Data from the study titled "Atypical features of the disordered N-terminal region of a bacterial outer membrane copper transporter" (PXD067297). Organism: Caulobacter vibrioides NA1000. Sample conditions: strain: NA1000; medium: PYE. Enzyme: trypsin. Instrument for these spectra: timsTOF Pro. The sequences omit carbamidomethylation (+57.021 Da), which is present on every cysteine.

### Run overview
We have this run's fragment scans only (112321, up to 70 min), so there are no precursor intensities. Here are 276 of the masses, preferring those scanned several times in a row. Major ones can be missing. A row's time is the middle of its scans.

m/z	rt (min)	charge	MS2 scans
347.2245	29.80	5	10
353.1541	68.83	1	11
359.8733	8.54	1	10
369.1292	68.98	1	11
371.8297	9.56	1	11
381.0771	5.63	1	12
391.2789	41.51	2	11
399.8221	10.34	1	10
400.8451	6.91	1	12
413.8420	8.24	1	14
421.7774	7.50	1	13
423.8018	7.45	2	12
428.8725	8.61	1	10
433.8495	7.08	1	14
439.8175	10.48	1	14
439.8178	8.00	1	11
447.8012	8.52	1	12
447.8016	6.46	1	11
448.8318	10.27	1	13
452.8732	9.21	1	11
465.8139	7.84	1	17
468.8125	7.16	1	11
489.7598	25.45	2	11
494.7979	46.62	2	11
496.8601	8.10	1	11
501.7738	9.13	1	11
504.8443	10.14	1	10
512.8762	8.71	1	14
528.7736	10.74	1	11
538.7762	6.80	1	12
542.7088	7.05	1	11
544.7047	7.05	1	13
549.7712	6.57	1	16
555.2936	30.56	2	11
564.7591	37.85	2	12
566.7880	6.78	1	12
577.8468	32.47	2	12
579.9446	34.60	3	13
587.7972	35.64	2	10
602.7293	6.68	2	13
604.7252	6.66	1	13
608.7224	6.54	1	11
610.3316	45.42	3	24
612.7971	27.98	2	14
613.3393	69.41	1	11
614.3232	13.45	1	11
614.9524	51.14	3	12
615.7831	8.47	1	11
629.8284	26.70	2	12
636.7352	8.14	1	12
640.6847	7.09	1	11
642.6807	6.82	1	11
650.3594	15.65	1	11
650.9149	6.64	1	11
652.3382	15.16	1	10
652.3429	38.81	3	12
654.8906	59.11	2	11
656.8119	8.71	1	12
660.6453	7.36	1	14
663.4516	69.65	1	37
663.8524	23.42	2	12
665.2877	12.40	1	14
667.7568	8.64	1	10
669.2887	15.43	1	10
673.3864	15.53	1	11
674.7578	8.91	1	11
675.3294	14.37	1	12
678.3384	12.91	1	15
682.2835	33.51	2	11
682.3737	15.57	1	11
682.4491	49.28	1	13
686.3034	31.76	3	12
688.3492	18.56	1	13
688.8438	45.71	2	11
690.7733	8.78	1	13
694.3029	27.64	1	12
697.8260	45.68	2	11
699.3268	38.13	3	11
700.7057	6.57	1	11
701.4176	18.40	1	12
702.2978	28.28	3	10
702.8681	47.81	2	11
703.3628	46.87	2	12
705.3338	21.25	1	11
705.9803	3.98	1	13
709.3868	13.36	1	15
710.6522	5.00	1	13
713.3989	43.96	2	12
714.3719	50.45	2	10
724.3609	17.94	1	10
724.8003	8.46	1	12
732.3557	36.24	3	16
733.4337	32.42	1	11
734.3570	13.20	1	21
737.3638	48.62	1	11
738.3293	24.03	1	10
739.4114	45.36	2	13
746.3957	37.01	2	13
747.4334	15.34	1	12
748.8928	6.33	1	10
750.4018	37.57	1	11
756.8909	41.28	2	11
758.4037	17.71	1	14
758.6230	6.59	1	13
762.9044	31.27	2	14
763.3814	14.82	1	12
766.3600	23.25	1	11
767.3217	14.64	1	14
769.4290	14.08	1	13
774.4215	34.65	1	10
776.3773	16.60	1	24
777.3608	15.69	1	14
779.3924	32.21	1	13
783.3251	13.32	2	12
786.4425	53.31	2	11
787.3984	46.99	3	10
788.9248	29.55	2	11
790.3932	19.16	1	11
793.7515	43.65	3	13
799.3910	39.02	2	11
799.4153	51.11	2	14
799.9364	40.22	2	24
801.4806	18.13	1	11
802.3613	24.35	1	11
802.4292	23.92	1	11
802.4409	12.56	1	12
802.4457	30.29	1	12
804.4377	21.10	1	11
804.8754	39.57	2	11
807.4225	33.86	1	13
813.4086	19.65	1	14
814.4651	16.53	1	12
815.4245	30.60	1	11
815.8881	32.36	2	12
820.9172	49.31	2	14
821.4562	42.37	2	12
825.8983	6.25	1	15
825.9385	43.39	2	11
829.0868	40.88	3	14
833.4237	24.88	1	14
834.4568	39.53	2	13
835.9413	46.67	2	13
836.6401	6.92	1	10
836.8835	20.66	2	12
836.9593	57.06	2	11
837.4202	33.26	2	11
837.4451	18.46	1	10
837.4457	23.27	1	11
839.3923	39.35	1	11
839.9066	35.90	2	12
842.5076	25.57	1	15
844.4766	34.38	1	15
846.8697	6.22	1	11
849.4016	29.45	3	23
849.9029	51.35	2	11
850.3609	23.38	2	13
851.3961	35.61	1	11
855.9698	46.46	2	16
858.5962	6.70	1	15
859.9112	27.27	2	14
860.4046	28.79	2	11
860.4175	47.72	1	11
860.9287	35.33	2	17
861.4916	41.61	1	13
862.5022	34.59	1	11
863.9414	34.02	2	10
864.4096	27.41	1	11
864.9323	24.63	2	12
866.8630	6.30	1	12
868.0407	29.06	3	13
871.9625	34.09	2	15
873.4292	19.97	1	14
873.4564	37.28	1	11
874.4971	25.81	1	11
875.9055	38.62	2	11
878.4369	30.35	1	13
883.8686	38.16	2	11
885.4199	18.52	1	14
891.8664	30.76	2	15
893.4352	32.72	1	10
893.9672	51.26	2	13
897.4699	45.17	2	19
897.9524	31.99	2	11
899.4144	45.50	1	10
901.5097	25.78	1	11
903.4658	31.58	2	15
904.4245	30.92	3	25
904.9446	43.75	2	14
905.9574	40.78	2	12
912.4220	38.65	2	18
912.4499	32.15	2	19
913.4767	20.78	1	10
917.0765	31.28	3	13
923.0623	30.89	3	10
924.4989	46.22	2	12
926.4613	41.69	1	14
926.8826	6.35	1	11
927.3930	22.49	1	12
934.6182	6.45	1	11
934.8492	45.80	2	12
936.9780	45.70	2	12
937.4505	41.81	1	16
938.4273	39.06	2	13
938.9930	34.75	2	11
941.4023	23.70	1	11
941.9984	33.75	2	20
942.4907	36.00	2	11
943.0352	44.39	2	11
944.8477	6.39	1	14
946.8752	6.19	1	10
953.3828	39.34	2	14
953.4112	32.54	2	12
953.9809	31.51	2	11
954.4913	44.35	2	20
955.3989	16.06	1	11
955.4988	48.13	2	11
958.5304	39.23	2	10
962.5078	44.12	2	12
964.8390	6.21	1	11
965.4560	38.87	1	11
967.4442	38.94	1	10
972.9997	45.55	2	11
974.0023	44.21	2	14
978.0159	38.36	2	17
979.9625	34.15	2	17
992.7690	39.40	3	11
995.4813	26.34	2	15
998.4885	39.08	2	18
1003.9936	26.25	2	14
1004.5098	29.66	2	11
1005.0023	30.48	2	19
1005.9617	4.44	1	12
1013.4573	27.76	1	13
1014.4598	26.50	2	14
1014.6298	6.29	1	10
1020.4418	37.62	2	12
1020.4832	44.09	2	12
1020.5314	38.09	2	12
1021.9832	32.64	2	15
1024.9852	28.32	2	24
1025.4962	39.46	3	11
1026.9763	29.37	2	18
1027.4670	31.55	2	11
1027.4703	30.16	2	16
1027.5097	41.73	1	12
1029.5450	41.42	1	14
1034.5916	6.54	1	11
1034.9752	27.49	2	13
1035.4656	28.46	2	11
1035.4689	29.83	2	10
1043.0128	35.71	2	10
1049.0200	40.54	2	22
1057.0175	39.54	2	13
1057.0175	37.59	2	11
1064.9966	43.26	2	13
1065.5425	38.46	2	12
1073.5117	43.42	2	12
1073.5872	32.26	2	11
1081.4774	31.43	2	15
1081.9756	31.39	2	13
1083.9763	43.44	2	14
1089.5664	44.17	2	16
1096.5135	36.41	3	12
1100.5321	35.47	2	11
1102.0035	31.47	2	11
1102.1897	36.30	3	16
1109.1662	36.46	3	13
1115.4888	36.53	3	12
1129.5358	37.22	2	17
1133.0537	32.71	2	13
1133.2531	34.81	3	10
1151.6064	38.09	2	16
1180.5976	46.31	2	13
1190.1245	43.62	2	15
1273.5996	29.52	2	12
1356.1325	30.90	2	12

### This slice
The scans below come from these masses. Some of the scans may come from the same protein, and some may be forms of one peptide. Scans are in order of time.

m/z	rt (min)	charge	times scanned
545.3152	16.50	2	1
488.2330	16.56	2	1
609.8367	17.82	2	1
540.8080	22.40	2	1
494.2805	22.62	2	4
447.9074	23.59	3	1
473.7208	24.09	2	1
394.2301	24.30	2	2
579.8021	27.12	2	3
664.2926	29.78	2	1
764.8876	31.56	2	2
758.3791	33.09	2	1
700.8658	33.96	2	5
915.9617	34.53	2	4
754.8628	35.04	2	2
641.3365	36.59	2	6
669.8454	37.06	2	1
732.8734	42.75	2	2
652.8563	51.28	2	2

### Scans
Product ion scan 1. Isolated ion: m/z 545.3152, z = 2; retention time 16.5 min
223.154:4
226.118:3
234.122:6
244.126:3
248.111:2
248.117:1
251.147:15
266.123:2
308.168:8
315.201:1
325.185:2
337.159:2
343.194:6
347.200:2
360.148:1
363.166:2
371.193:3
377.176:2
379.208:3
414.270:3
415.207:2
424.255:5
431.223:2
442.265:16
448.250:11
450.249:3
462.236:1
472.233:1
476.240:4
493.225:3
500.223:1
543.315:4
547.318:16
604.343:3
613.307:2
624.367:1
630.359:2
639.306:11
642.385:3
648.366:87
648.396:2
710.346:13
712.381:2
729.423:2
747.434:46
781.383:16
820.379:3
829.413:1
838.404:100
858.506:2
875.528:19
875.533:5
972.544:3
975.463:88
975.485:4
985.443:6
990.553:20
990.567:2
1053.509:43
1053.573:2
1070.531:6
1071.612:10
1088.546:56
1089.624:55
Fragment annotation: 315.201 a3+ | 325.185 b3-H2O+ | 343.194 b3+ | 347.200 y3+ | 414.270 a4+ | 424.255 b4-H2O+ | 431.223 y4-NH3+ | 442.265 b4+ | 448.250 y4+ | 543.315 b5+ | 547.318 y5+ | 624.367 b6-H2O+ | 630.359 y6-H2O+ | 642.385 b6+ | 648.366 y6+ | 729.423 y7-H2O+ | 747.434 y7+ | 858.506 y8-NH3+ | 875.533 y8+ | 972.544 y9-H2O+ | 990.553 y9+ | 1089.624 prec+
Suggested sequence: VDKVTVTATR
Conf.: 0.99

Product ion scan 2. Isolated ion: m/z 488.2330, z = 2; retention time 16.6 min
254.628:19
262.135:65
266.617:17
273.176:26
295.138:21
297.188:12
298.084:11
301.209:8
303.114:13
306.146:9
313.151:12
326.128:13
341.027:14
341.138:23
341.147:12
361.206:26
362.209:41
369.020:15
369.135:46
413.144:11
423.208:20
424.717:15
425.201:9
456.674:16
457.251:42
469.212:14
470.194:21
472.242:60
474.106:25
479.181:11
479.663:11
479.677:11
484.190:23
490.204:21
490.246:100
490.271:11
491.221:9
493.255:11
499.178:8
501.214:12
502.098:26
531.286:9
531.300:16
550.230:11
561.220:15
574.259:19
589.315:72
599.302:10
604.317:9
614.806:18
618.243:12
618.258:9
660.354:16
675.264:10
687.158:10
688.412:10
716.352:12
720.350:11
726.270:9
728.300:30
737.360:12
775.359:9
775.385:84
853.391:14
Fragment annotation: 262.135 y2+ | 361.206 y3+ | 369.135 b4-H2O+ | 472.242 y4-H2O+ | 490.246 y4+ | 589.315 y5+ | 660.354 y6+ | 775.385 y7+
Suggested sequence: EADAVEVDK
Conf.: 0.99

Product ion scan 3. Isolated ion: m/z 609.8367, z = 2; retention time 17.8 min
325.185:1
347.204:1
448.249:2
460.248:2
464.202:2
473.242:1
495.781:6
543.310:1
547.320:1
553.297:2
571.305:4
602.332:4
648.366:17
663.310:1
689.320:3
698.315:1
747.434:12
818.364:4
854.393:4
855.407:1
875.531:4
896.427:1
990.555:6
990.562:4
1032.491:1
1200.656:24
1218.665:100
Against scan 1, the neutral mass is about 129.04 Da heavier. Shared peaks include that scan's y3+, y4+, y5+, y6+, y7+, y8+ and y9+. Shifted by that mass: scan 1's b4+ to 571.305 (b5+ here).
Fragment annotation: 347.204 y3+ | 448.249 y4+ | 495.781 y9++ | 543.310 a5+ | 547.320 y5+ | 553.297 b5-H2O+ | 571.305 b5+ | 648.366 y6+ | 747.434 y7+ | 875.531 y8+ | 990.555 y9+ | 1218.665 prec+
Suggested sequence: EVDKVTVTATR
Conf.: 0.99

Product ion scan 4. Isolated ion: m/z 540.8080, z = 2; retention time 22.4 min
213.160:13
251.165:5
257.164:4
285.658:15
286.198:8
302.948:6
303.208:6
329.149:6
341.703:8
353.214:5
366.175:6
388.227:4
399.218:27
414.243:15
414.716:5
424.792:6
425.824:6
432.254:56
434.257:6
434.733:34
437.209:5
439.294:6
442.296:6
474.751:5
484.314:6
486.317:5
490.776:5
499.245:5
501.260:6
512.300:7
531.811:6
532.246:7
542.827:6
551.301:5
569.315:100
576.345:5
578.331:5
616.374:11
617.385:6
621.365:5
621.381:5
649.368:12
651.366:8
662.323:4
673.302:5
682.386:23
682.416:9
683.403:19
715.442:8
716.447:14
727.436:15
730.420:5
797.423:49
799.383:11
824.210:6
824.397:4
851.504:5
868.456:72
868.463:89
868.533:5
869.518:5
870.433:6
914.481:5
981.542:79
Fragment annotation: 213.160 b2+ | 257.164 y2-NH3+ | 341.703 y6++ | 366.175 DLH internal | 399.218 b4+ | 414.243 y4-H2O+ | 432.254 y4+ | 434.733 y8++ | 437.209 ADLH internal | 484.314 a5+ | 512.300 b5+ | 531.811 prec-H2O++ | 551.301 y5-H2O+ | 569.315 y5+ | 621.365 a6+ | 649.368 b6+ | 682.386 y6+ | 797.423 y7+ | 868.463 y8+ | 981.542 y9+
Suggested sequence: VLADLHGTVR
Conf.: 0.99

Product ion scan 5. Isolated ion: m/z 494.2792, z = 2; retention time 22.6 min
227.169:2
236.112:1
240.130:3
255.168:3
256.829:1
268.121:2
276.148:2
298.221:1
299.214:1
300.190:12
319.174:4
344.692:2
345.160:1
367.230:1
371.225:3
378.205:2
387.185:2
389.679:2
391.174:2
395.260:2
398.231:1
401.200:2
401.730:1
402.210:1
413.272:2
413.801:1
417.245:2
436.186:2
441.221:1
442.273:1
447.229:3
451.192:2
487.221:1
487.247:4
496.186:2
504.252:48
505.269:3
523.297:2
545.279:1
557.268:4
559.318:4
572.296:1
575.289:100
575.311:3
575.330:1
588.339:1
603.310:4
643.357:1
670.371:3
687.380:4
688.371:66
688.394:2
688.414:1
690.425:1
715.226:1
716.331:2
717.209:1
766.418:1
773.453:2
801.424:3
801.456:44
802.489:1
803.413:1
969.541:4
Fragment annotation: 300.190 b3+ | 319.174 y3+ | 344.692 y7++ | 395.260 b4-H2O+ | 413.272 b4+ | 447.229 y4+ | 487.221 y5-NH3+ | 504.252 y5+ | 557.268 y6-H2O+ | 575.289 y6+ | 670.371 y7-H2O+ | 688.371 y7+ | 801.456 y8+
Suggested sequence: SVLLAGQSGR
Conf.: 0.99

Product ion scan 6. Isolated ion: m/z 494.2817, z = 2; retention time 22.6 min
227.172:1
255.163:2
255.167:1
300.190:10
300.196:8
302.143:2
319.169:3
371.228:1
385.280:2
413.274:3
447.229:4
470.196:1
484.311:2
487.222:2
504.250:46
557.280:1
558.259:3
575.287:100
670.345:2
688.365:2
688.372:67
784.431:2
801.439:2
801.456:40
Same precursor as scan 5 and at about the same time. Shared peaks include scan 5's b3+, b4+, y3+, y4+, y5+, y6+, y7+ and y8+.
Fragment annotation: 227.172 LL internal | 300.190 b3+ | 302.143 y3-NH3+ | 319.169 y3+ | 385.280 a4+ | 413.274 b4+ | 447.229 y4+ | 484.311 b5+ | 487.222 y5-NH3+ | 504.250 y5+ | 557.280 y6-H2O+ | 558.259 y6-NH3+ | 575.287 y6+ | 688.372 y7+ | 784.431 y8-NH3+ | 801.456 y8+
Suggested sequence: SVLLAGQSGR
Conf.: 0.99

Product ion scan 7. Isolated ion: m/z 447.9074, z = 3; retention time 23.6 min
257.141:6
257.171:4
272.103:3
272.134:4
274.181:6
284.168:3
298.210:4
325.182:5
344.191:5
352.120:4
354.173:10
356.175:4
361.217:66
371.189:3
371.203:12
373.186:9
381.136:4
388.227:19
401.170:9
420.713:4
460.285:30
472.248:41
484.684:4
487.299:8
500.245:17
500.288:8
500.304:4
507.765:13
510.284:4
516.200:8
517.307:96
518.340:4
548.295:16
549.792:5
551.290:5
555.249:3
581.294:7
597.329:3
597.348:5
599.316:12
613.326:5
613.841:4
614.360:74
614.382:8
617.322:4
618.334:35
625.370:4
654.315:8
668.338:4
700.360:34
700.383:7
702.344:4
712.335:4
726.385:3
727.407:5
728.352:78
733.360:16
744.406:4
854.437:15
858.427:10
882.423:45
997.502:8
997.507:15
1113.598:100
Fragment annotation: 272.134 RD internal | 274.181 y2+ | 344.191 y3-NH3+ | 361.217 y3+ | 371.203 VRD internal | 420.713 y8-H2O++ | 460.285 y4+ | 500.245 VRDE internal | 507.765 y9++ | 517.307 y5+ | 548.295 y10-H2O++ | 581.294 b5-H2O+ | 597.329 y6-NH3+ | 599.316 b5+ | 613.841 y11++ | 614.360 y6+ | 700.360 a6+ | 728.352 b6+ | 858.427 y8+ | 882.423 b8+ | 997.507 y9-NH3+ | 1113.598 y10+
Suggested sequence: DLVRDEPGVSVR
Conf.: 0.99

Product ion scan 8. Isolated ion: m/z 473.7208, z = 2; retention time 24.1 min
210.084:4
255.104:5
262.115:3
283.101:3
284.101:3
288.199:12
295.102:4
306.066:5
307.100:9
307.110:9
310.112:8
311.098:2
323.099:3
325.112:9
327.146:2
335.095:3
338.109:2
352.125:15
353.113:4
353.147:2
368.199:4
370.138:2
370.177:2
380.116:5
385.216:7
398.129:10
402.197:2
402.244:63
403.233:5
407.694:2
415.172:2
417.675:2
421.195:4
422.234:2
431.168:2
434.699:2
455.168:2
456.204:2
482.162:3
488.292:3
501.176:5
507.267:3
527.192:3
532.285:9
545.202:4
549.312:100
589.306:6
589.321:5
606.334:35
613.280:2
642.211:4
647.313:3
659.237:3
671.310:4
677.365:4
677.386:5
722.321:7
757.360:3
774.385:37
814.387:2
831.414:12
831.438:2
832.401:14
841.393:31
Fragment annotation: 262.115 FN internal | 283.101 GN[-17.0265]AG internal | 288.199 y2+ | 323.099 b4-H2O+ | 380.116 b5-H2O+ | 385.216 y3-NH3+ | 398.129 b5+ | 402.244 y3+ | 407.694 y8-NH3++ | 527.192 b6-H2O+ | 532.285 y4-NH3+ | 545.202 b6+ | 549.312 y4+ | 589.306 y5-NH3+ | 606.334 y5+ | 642.211 b7-NH3+ | 659.237 b7+ | 677.365 y6+ | 757.360 y7-NH3+ | 774.385 y7+ | 814.387 y8-NH3+ | 831.414 y8+
Suggested sequence: DGN[-17.0265]AGFNIR
Conf.: 0.75

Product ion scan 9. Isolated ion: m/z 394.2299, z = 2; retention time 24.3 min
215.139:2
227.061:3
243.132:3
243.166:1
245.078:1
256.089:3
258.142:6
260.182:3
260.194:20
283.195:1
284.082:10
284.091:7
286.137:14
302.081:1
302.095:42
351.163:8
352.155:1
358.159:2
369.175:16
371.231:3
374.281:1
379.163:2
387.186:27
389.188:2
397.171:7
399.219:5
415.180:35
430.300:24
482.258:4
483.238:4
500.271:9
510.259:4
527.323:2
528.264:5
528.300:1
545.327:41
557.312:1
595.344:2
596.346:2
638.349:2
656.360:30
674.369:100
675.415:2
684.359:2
Fragment annotation: 215.139 a2+ | 243.132 b2+ | 243.166 y2-NH3+ | 260.194 y2+ | 286.137 DGL internal | 302.095 EDG internal | 358.159 b3+ | 387.186 a4+ | 397.171 b4-H2O+ | 399.219 DGLI internal | 415.180 b4+ | 430.300 y4+ | 500.271 a5+ | 528.264 b5+ | 528.300 y5-NH3+ | 545.327 y5+ | 656.360 y6-H2O+ | 674.369 y6+
Suggested sequence: IEDGLIK
Conf.: 0.98

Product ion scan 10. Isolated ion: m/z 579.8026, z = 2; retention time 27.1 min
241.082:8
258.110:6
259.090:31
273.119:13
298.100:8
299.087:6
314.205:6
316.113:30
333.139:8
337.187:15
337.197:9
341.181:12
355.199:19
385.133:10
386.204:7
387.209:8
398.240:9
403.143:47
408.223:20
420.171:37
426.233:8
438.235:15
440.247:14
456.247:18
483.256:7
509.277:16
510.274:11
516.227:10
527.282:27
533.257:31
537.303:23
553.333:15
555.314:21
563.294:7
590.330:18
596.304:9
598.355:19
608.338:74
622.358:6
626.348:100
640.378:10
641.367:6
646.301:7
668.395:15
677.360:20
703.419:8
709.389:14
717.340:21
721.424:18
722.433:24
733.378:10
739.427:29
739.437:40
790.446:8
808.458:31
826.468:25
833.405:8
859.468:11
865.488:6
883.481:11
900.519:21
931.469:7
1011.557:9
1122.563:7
Fragment annotation: 258.110 y2-H2O+ | 259.090 y2-NH3+ | 273.119 SGQ internal | 314.205 TVI internal | 316.113 y3-NH3+ | 333.139 y3+ | 355.199 PASV internal | 386.204 ISGQ internal | 398.240 a5+ | 403.143 y4-NH3+ | 408.223 b5-H2O+ | 420.171 y4+ | 426.233 b5+ | 456.247 PASVT internal | 509.277 b6-H2O+ | 516.227 y5-NH3+ | 527.282 b6+ | 533.257 y5+ | 555.314 PASVTV internal | 598.355 a7+ | 608.338 b7-H2O+ | 626.348 b7+ | 721.424 b8-H2O+ | 733.378 y7+ | 739.437 b8+ | 808.458 b9-H2O+ | 826.468 b9+ | 865.488 b10-H2O+ | 883.481 b10+ | 1011.557 b11+
Suggested sequence: APASVTVISGQE
Conf.: 0.98

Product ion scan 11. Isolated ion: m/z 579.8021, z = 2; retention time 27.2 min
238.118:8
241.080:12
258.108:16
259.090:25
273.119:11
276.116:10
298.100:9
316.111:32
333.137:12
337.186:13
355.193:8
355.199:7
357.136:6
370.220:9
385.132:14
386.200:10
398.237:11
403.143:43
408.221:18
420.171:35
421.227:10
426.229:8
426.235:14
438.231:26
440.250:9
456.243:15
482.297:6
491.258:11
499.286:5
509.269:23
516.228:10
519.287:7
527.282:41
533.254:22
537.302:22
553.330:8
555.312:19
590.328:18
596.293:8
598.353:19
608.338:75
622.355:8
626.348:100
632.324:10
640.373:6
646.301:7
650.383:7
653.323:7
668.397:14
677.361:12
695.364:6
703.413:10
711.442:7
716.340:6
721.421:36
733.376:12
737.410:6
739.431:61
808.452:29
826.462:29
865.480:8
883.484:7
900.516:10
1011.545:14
Same precursor as scan 10 and at about the same time. Shared peaks include scan 10's b8+, b9+, b10+, b11+, y3+, y4+, y5+ and y7+.
Fragment annotation: 258.108 y2-H2O+ | 259.090 y2-NH3+ | 273.119 SGQ internal | 276.116 y2+ | 316.111 y3-NH3+ | 333.137 y3+ | 386.200 ISGQ internal | 398.237 a5+ | 403.143 y4-NH3+ | 408.221 b5-H2O+ | 420.171 y4+ | 426.235 b5+ | 456.243 PASVT internal | 499.286 a6+ | 509.269 b6-H2O+ | 516.228 y5-NH3+ | 527.282 b6+ | 533.254 y5+ | 555.312 PASVTV internal | 598.353 a7+ | 608.338 b7-H2O+ | 626.348 b7+ | 632.324 y6+ | 716.340 y7-NH3+ | 721.421 b8-H2O+ | 733.376 y7+ | 739.431 b8+ | 808.452 b9-H2O+ | 826.462 b9+ | 865.480 b10-H2O+ | 883.484 b10+ | 1011.545 b11+
Suggested sequence: APASVTVISGQE
Conf.: 0.98

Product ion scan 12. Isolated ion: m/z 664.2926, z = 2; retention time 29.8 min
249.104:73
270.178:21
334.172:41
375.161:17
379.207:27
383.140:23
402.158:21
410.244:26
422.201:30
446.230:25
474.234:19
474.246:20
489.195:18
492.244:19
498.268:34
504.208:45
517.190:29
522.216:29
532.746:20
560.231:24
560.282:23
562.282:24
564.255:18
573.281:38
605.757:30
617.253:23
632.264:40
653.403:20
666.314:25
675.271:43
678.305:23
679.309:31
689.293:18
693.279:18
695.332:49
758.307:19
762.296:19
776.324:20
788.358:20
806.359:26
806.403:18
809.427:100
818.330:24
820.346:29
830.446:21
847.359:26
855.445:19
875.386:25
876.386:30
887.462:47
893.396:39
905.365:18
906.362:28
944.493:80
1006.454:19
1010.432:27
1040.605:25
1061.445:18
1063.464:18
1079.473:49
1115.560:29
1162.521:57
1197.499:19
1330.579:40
Fragment annotation: 249.104 y2+ | 334.172 b3+ | 375.161 SWT internal | 402.158 SADQ internal | 474.234 b5-H2O+ | 492.244 b5+ | 504.208 y4-H2O+ | 522.216 y4+ | 632.264 y5-H2O+ | 678.305 b7+ | 788.358 b8-H2O+ | 806.359 b8+ | 818.330 y7-H2O+ | 875.386 b9-H2O+ | 893.396 b9+ | 905.365 y8-H2O+ | 1061.445 b10-H2O+ | 1079.473 b10+ | 1162.521 b11-H2O+
Suggested sequence: IGYASADQSWTE
Conf.: 0.99

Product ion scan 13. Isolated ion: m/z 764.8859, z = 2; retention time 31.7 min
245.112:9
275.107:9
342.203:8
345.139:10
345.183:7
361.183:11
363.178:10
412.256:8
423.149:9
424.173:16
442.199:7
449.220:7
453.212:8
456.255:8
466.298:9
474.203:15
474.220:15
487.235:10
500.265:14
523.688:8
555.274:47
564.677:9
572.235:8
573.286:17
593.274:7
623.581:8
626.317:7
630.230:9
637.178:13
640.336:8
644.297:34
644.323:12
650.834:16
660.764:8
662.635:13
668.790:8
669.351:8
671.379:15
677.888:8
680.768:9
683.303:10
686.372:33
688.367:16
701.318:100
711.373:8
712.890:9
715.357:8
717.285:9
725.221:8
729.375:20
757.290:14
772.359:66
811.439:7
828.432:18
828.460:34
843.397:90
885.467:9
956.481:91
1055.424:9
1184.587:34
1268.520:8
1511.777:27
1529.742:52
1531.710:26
Fragment annotation: 342.203 DIL internal | 345.183 b4+ | 361.183 y3+ | 442.199 b5-H2O+ | 555.274 b6-H2O+ | 573.286 b6+ | 644.297 y6+ | 683.303 y7-H2O+ | 686.372 b7+ | 701.318 y7+ | 715.357 y15++ | 772.359 y8+ | 828.460 b9+ | 843.397 y9+ | 885.467 b10+ | 956.481 y10+ | 1184.587 y12+
Suggested sequence: VSASDILAAGPDAGRE
Conf.: 0.99

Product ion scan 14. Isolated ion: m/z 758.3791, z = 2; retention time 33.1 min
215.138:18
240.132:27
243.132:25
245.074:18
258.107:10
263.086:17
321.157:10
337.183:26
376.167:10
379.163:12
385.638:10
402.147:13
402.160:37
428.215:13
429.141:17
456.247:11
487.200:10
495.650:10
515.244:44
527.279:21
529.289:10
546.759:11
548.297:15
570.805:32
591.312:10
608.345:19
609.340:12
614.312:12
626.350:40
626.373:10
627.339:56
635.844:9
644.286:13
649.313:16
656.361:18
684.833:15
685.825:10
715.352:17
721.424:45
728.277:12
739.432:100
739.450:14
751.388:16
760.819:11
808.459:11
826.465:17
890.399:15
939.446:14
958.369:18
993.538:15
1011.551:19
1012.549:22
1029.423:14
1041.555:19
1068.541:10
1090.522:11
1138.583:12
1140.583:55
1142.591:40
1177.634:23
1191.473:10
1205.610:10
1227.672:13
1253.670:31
Relative to scan 10, this peptide measures about 357.15 Da heavier. Recurring here: scan 10's b6+, b7+, b8+, b9+ and b11+. Moved by the same mass: that scan's y5+ to 890.399 (y8+ here), y7+ to 1090.522 (y10+ here).
Fragment annotation: 240.132 b3+ | 245.074 y2-H2O+ | 263.086 y2+ | 376.167 y3+ | 402.160 SGQE internal | 428.215 GQEI internal | 456.247 PASVT internal | 487.200 y4-H2O+ | 527.279 b6+ | 608.345 b7-H2O+ | 626.350 b7+ | 721.424 b8-H2O+ | 739.432 b8+ | 808.459 b9-H2O+ | 826.465 b9+ | 890.399 y8+ | 993.538 b11-H2O+ | 1011.551 b11+ | 1012.549 b11+ isotope | 1090.522 y10+ | 1140.583 b12+ | 1253.670 b13+
Suggested sequence: APASVTVISGQEIED
Conf.: 0.99

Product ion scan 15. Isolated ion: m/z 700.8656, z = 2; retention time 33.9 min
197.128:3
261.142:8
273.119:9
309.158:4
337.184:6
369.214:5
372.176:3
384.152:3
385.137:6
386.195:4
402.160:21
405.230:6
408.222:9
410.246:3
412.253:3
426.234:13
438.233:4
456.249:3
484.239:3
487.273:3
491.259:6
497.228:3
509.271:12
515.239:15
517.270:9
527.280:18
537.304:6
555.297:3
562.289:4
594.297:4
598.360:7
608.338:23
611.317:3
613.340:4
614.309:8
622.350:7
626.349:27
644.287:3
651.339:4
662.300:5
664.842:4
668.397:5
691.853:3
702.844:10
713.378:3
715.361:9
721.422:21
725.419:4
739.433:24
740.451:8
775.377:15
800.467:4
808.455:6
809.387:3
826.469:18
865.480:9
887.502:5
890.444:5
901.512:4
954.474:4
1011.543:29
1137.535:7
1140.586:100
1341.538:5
Against scan 14, this peptide measures about 115.03 Da lighter. Recurring here: that scan's b6+, b7+, b8+, b9+, b11+ and b12+. Moved by the same mass: that scan's y3+ to 261.142 (y2+ here), y8+ to 775.377 (y7+ here).
Fragment annotation: 261.142 y2+ | 273.119 SGQ internal | 309.158 b4-H2O+ | 372.176 y3-H2O+ | 402.160 SGQE internal | 408.222 b5-H2O+ | 426.234 b5+ | 509.271 b6-H2O+ | 527.280 b6+ | 608.338 b7-H2O+ | 626.349 b7+ | 644.287 y6-H2O+ | 662.300 y6+ | 721.422 b8-H2O+ | 739.433 b8+ | 775.377 y7+ | 808.455 b9-H2O+ | 826.469 b9+ | 865.480 b10-H2O+ | 1011.543 b11+ | 1140.586 b12+
Suggested sequence: APASVTVISGQEIE
Conf.: 0.99

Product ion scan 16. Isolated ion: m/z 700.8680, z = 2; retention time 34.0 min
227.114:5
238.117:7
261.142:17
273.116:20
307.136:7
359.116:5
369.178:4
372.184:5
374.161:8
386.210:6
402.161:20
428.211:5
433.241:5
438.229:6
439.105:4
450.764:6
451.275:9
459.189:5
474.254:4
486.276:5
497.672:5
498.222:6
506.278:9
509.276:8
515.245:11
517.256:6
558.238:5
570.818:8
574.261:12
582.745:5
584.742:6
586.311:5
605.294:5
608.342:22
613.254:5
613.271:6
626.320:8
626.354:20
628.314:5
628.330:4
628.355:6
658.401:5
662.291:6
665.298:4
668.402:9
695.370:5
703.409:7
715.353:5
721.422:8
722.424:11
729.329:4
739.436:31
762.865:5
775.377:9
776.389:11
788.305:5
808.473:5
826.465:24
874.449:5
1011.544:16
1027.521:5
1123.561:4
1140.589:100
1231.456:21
Same precursor as scan 15 and at about the same time. The peaks in common include that scan's b7+, b8+, b9+, b11+, b12+, y2+, y6+ and y7+.
Fragment annotation: 261.142 y2+ | 273.116 SGQ internal | 402.161 SGQE internal | 428.211 GQEI internal | 509.276 b6-H2O+ | 558.238 y5-NH3+ | 608.342 b7-H2O+ | 626.354 b7+ | 662.291 y6+ | 721.422 b8-H2O+ | 739.436 b8+ | 775.377 y7+ | 826.465 b9+ | 874.449 y8+ | 1011.544 b11+ | 1123.561 b12-NH3+ | 1140.589 b12+
Suggested sequence: APASVTVISGQEIE
Conf.: 0.90

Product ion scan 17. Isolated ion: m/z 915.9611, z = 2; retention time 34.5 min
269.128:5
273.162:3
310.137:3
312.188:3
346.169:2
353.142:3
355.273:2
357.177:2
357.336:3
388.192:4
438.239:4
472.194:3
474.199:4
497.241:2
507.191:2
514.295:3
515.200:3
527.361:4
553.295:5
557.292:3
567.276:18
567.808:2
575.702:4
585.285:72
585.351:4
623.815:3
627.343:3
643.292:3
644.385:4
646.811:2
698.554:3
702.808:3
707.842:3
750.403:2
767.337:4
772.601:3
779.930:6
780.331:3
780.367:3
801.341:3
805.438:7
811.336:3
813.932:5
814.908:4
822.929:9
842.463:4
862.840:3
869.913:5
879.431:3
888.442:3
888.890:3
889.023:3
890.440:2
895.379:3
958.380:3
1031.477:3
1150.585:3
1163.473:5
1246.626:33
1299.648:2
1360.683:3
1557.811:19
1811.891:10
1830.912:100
Fragment annotation: 353.142 b4-H2O+ | 527.361 y5+ | 557.292 a6+ | 567.276 b6-H2O+ | 585.285 b6+ | 623.815 y11++ | 805.438 y7+ | 813.932 y15-H2O++ | 822.929 y15++ | 1246.626 y11+ | 1557.811 y14+ | 1830.912 prec+
Suggested sequence: GESPTLPQTDYDPIVAK
Conf.: 0.75

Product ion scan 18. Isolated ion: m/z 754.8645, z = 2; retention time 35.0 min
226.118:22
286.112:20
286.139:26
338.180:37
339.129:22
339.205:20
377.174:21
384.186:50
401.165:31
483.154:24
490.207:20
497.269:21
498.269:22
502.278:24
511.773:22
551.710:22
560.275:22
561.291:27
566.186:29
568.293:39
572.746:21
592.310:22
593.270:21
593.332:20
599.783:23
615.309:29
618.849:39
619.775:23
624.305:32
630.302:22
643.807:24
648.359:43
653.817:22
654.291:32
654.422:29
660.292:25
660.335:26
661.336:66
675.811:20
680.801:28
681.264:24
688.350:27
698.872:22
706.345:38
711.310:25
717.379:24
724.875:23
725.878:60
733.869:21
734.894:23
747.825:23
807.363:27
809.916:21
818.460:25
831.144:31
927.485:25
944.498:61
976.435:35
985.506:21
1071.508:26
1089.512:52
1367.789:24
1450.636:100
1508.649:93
Fragment annotation: 226.118 b3+ | 384.186 b5+ | 497.269 b6+ | 660.335 b7+ | 976.435 b11+ | 1071.508 b12-H2O+ | 1089.512 b12+
Suggested sequence: GPASALYGSDGLAGSVS
Conf.: 0.70

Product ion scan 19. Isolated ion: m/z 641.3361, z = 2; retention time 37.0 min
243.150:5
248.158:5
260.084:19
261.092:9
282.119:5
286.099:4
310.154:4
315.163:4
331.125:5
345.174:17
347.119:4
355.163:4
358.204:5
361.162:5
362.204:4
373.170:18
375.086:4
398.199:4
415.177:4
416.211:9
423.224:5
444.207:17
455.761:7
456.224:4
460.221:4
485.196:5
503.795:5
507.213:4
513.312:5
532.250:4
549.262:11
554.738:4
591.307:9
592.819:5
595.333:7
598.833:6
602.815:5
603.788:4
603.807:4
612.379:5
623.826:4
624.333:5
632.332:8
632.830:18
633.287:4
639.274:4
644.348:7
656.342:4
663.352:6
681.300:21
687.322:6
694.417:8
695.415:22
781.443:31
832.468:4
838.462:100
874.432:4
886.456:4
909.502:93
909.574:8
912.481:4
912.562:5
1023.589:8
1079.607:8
Fragment annotation: 248.158 y2+ | 260.084 b3+ | 315.163 AGSV internal | 345.174 a4+ | 355.163 b4-H2O+ | 362.204 FIT internal | 373.170 b4+ | 416.211 a5+ | 444.207 b5+ | 632.332 prec-H2O++ | 632.830 prec-NH3++ | 687.322 b8+ | 694.417 y6+ | 781.443 y7+ | 838.462 y8+ | 909.502 y9+ | 1079.607 y11+
Suggested sequence: SDGLAGSVSFITK
Conf.: 0.99

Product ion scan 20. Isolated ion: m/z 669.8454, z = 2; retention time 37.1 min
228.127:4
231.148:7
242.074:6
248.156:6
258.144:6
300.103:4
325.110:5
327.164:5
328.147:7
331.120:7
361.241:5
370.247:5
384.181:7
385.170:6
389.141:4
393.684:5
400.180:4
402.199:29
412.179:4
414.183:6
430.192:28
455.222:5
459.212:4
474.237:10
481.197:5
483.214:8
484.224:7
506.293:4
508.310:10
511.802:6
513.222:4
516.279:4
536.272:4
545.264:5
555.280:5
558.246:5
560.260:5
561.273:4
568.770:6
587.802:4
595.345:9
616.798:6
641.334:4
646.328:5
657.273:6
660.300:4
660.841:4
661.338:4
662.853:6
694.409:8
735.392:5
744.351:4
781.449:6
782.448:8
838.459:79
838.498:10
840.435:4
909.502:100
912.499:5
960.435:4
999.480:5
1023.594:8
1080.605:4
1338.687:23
Against scan 19, the neutral mass is about 57.02 Da heavier. Shared peaks include that scan's y2+, y6+, y7+, y8+ and y9+. Shifted by that mass: that scan's b4+ to 430.192 (b5+ here), b8+ to 744.351 (b9+ here).
Fragment annotation: 242.074 b3-H2O+ | 248.156 y2+ | 361.241 y3+ | 402.199 a5+ | 412.179 b5-H2O+ | 430.192 b5+ | 483.214 b6-H2O+ | 508.310 y4+ | 511.802 y10++ | 558.246 b7+ | 595.345 y5+ | 641.334 y13++ | 660.841 prec-H2O++ | 661.338 prec-NH3++ | 694.409 y6+ | 744.351 b9+ | 781.449 y7+ | 838.459 y8+ | 909.502 y9+ | 960.435 b11-H2O+ | 1338.687 prec+
Suggested sequence: GSDGLAGSVSFITK
Conf.: 0.99

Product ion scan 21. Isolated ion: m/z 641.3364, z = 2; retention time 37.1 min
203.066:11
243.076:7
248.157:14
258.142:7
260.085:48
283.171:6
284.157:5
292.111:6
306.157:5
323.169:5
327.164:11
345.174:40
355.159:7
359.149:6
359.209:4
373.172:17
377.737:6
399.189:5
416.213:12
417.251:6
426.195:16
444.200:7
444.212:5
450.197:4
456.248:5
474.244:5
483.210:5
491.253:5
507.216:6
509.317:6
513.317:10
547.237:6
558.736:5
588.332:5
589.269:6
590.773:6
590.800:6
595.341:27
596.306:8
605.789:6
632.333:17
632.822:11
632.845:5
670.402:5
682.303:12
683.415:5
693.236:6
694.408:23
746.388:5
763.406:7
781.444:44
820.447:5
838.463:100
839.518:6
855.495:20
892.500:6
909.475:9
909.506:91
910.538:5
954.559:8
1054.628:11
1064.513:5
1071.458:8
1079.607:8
The same precursor as scan 19 and at about the same time. The peaks in common include scan 19's b4+, b5+, y2+, y6+, y7+, y8+, y9+ and y11+.
Fragment annotation: 203.066 b2+ | 248.157 y2+ | 260.085 b3+ | 345.174 a4+ | 355.159 b4-H2O+ | 373.172 b4+ | 416.213 a5+ | 426.195 b5-H2O+ | 444.212 b5+ | 483.210 b6-H2O+ | 595.341 y5+ | 632.333 prec-H2O++ | 632.822 prec-NH3++ | 694.408 y6+ | 781.444 y7+ | 820.447 y8-H2O+ | 838.463 y8+ | 909.506 y9+ | 1079.607 y11+
Suggested sequence: SDGLAGSVSFITK
Conf.: 0.99

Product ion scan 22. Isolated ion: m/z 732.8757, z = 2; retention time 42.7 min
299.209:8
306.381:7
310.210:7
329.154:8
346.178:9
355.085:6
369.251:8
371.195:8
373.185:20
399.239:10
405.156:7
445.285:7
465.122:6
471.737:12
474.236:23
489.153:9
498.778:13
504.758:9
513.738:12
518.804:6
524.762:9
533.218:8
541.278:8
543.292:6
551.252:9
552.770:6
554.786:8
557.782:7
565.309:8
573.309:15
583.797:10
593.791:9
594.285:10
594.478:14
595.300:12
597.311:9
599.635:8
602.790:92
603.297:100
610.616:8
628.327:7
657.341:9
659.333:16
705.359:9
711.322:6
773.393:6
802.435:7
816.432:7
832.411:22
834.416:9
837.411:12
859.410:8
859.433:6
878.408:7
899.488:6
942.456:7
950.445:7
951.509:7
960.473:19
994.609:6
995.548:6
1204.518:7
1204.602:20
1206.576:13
Fragment annotation: 329.154 y3-NH3+ | 346.178 y3+ | 373.185 PFQ internal | 474.236 y4+ | 573.309 y5+ | 594.285 y10-NH3++ | 602.790 y10++ | 603.297 y10++ isotope | 659.333 y11++ | 832.411 y7+ | 960.473 y8+ | 1204.602 y10+
Suggested sequence: FLPFQCVVQNGR
Conf.: 0.99

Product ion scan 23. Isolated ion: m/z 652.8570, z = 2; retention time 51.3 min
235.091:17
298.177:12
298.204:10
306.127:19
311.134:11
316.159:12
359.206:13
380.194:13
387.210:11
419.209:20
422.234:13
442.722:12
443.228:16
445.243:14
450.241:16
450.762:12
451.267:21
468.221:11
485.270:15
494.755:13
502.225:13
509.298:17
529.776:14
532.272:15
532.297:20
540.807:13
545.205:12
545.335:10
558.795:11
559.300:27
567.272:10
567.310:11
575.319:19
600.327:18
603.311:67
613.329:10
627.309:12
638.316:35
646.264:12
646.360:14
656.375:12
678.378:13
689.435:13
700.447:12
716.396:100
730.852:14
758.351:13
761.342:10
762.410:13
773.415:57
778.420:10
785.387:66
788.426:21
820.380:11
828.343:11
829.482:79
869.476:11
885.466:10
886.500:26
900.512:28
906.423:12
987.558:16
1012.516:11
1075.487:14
Fragment annotation: 235.091 y2+ | 306.127 y3+ | 419.209 y4+ | 532.297 y5+ | 613.329 b6-H2O+ | 773.415 b8+ | 886.500 b9+
Suggested sequence: VAPLYSAALLASE
Conf.: 0.85

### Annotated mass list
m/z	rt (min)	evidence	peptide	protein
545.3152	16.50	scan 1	VDKVTVTATR	hutA
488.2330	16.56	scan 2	EADAVEVDK	hutA
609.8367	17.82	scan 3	EVDKVTVTATR	hutA
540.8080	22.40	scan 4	VLADLHGTVR	CHASE2 membrane receptor (A0A0H3C5X1)
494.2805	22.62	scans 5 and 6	SVLLAGQSGR	hutA
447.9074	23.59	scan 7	DLVRDEPGVSVR	hutA
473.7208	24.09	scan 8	DGN[-17.0265]AGFNIR (uncertain)	hutA, if the peptide is right
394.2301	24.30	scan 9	IEDGLIK	hutA
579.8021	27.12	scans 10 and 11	APASVTVISGQE	hutA
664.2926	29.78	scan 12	IGYASADQSWTE	hutA
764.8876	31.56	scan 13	VSASDILAAGPDAGRE	CHASE2 membrane receptor (A0A0H3C5X1)
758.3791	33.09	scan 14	APASVTVISGQEIED	hutA
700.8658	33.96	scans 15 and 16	APASVTVISGQEIE	hutA
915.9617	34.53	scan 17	GESPTLPQTDYDPIVAK (uncertain)	CHASE2 membrane receptor (A0A0H3C5X1), if the peptide is right
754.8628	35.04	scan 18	GPASALYGSDGLAGSVS (uncertain)	hutA, if the peptide is right
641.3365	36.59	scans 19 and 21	SDGLAGSVSFITK	hutA
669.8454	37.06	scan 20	GSDGLAGSVSFITK	hutA
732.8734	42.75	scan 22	FLPFQCVVQNGR	CHASE2 membrane receptor (A0A0H3C5X1)
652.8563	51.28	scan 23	VAPLYSAALLASE	CHASE2 membrane receptor (A0A0H3C5X1)

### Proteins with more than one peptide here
- Scans 1, 2, 3, 5, 6, 7, 9, 10, 11, 12, 14, 15, 16, 19, 20 and 21: 12 peptides of TonB-dependent outer membrane channel HutA (hutA, A0A0H3CA06). These scans cover residues 30-45, 53-71, 75-86, 163-176 and 194-215 of its 733 residues. Scans 8 and 18 may belong here too.
- Scans 4, 13, 22 and 23: 4 peptides of CHASE2 membrane receptor (CCNA_00635, A0A0H3C5X1). These scans cover residues 207-216, 218-242 and 326-341 of its 491 residues. Scan 17 may belong here too.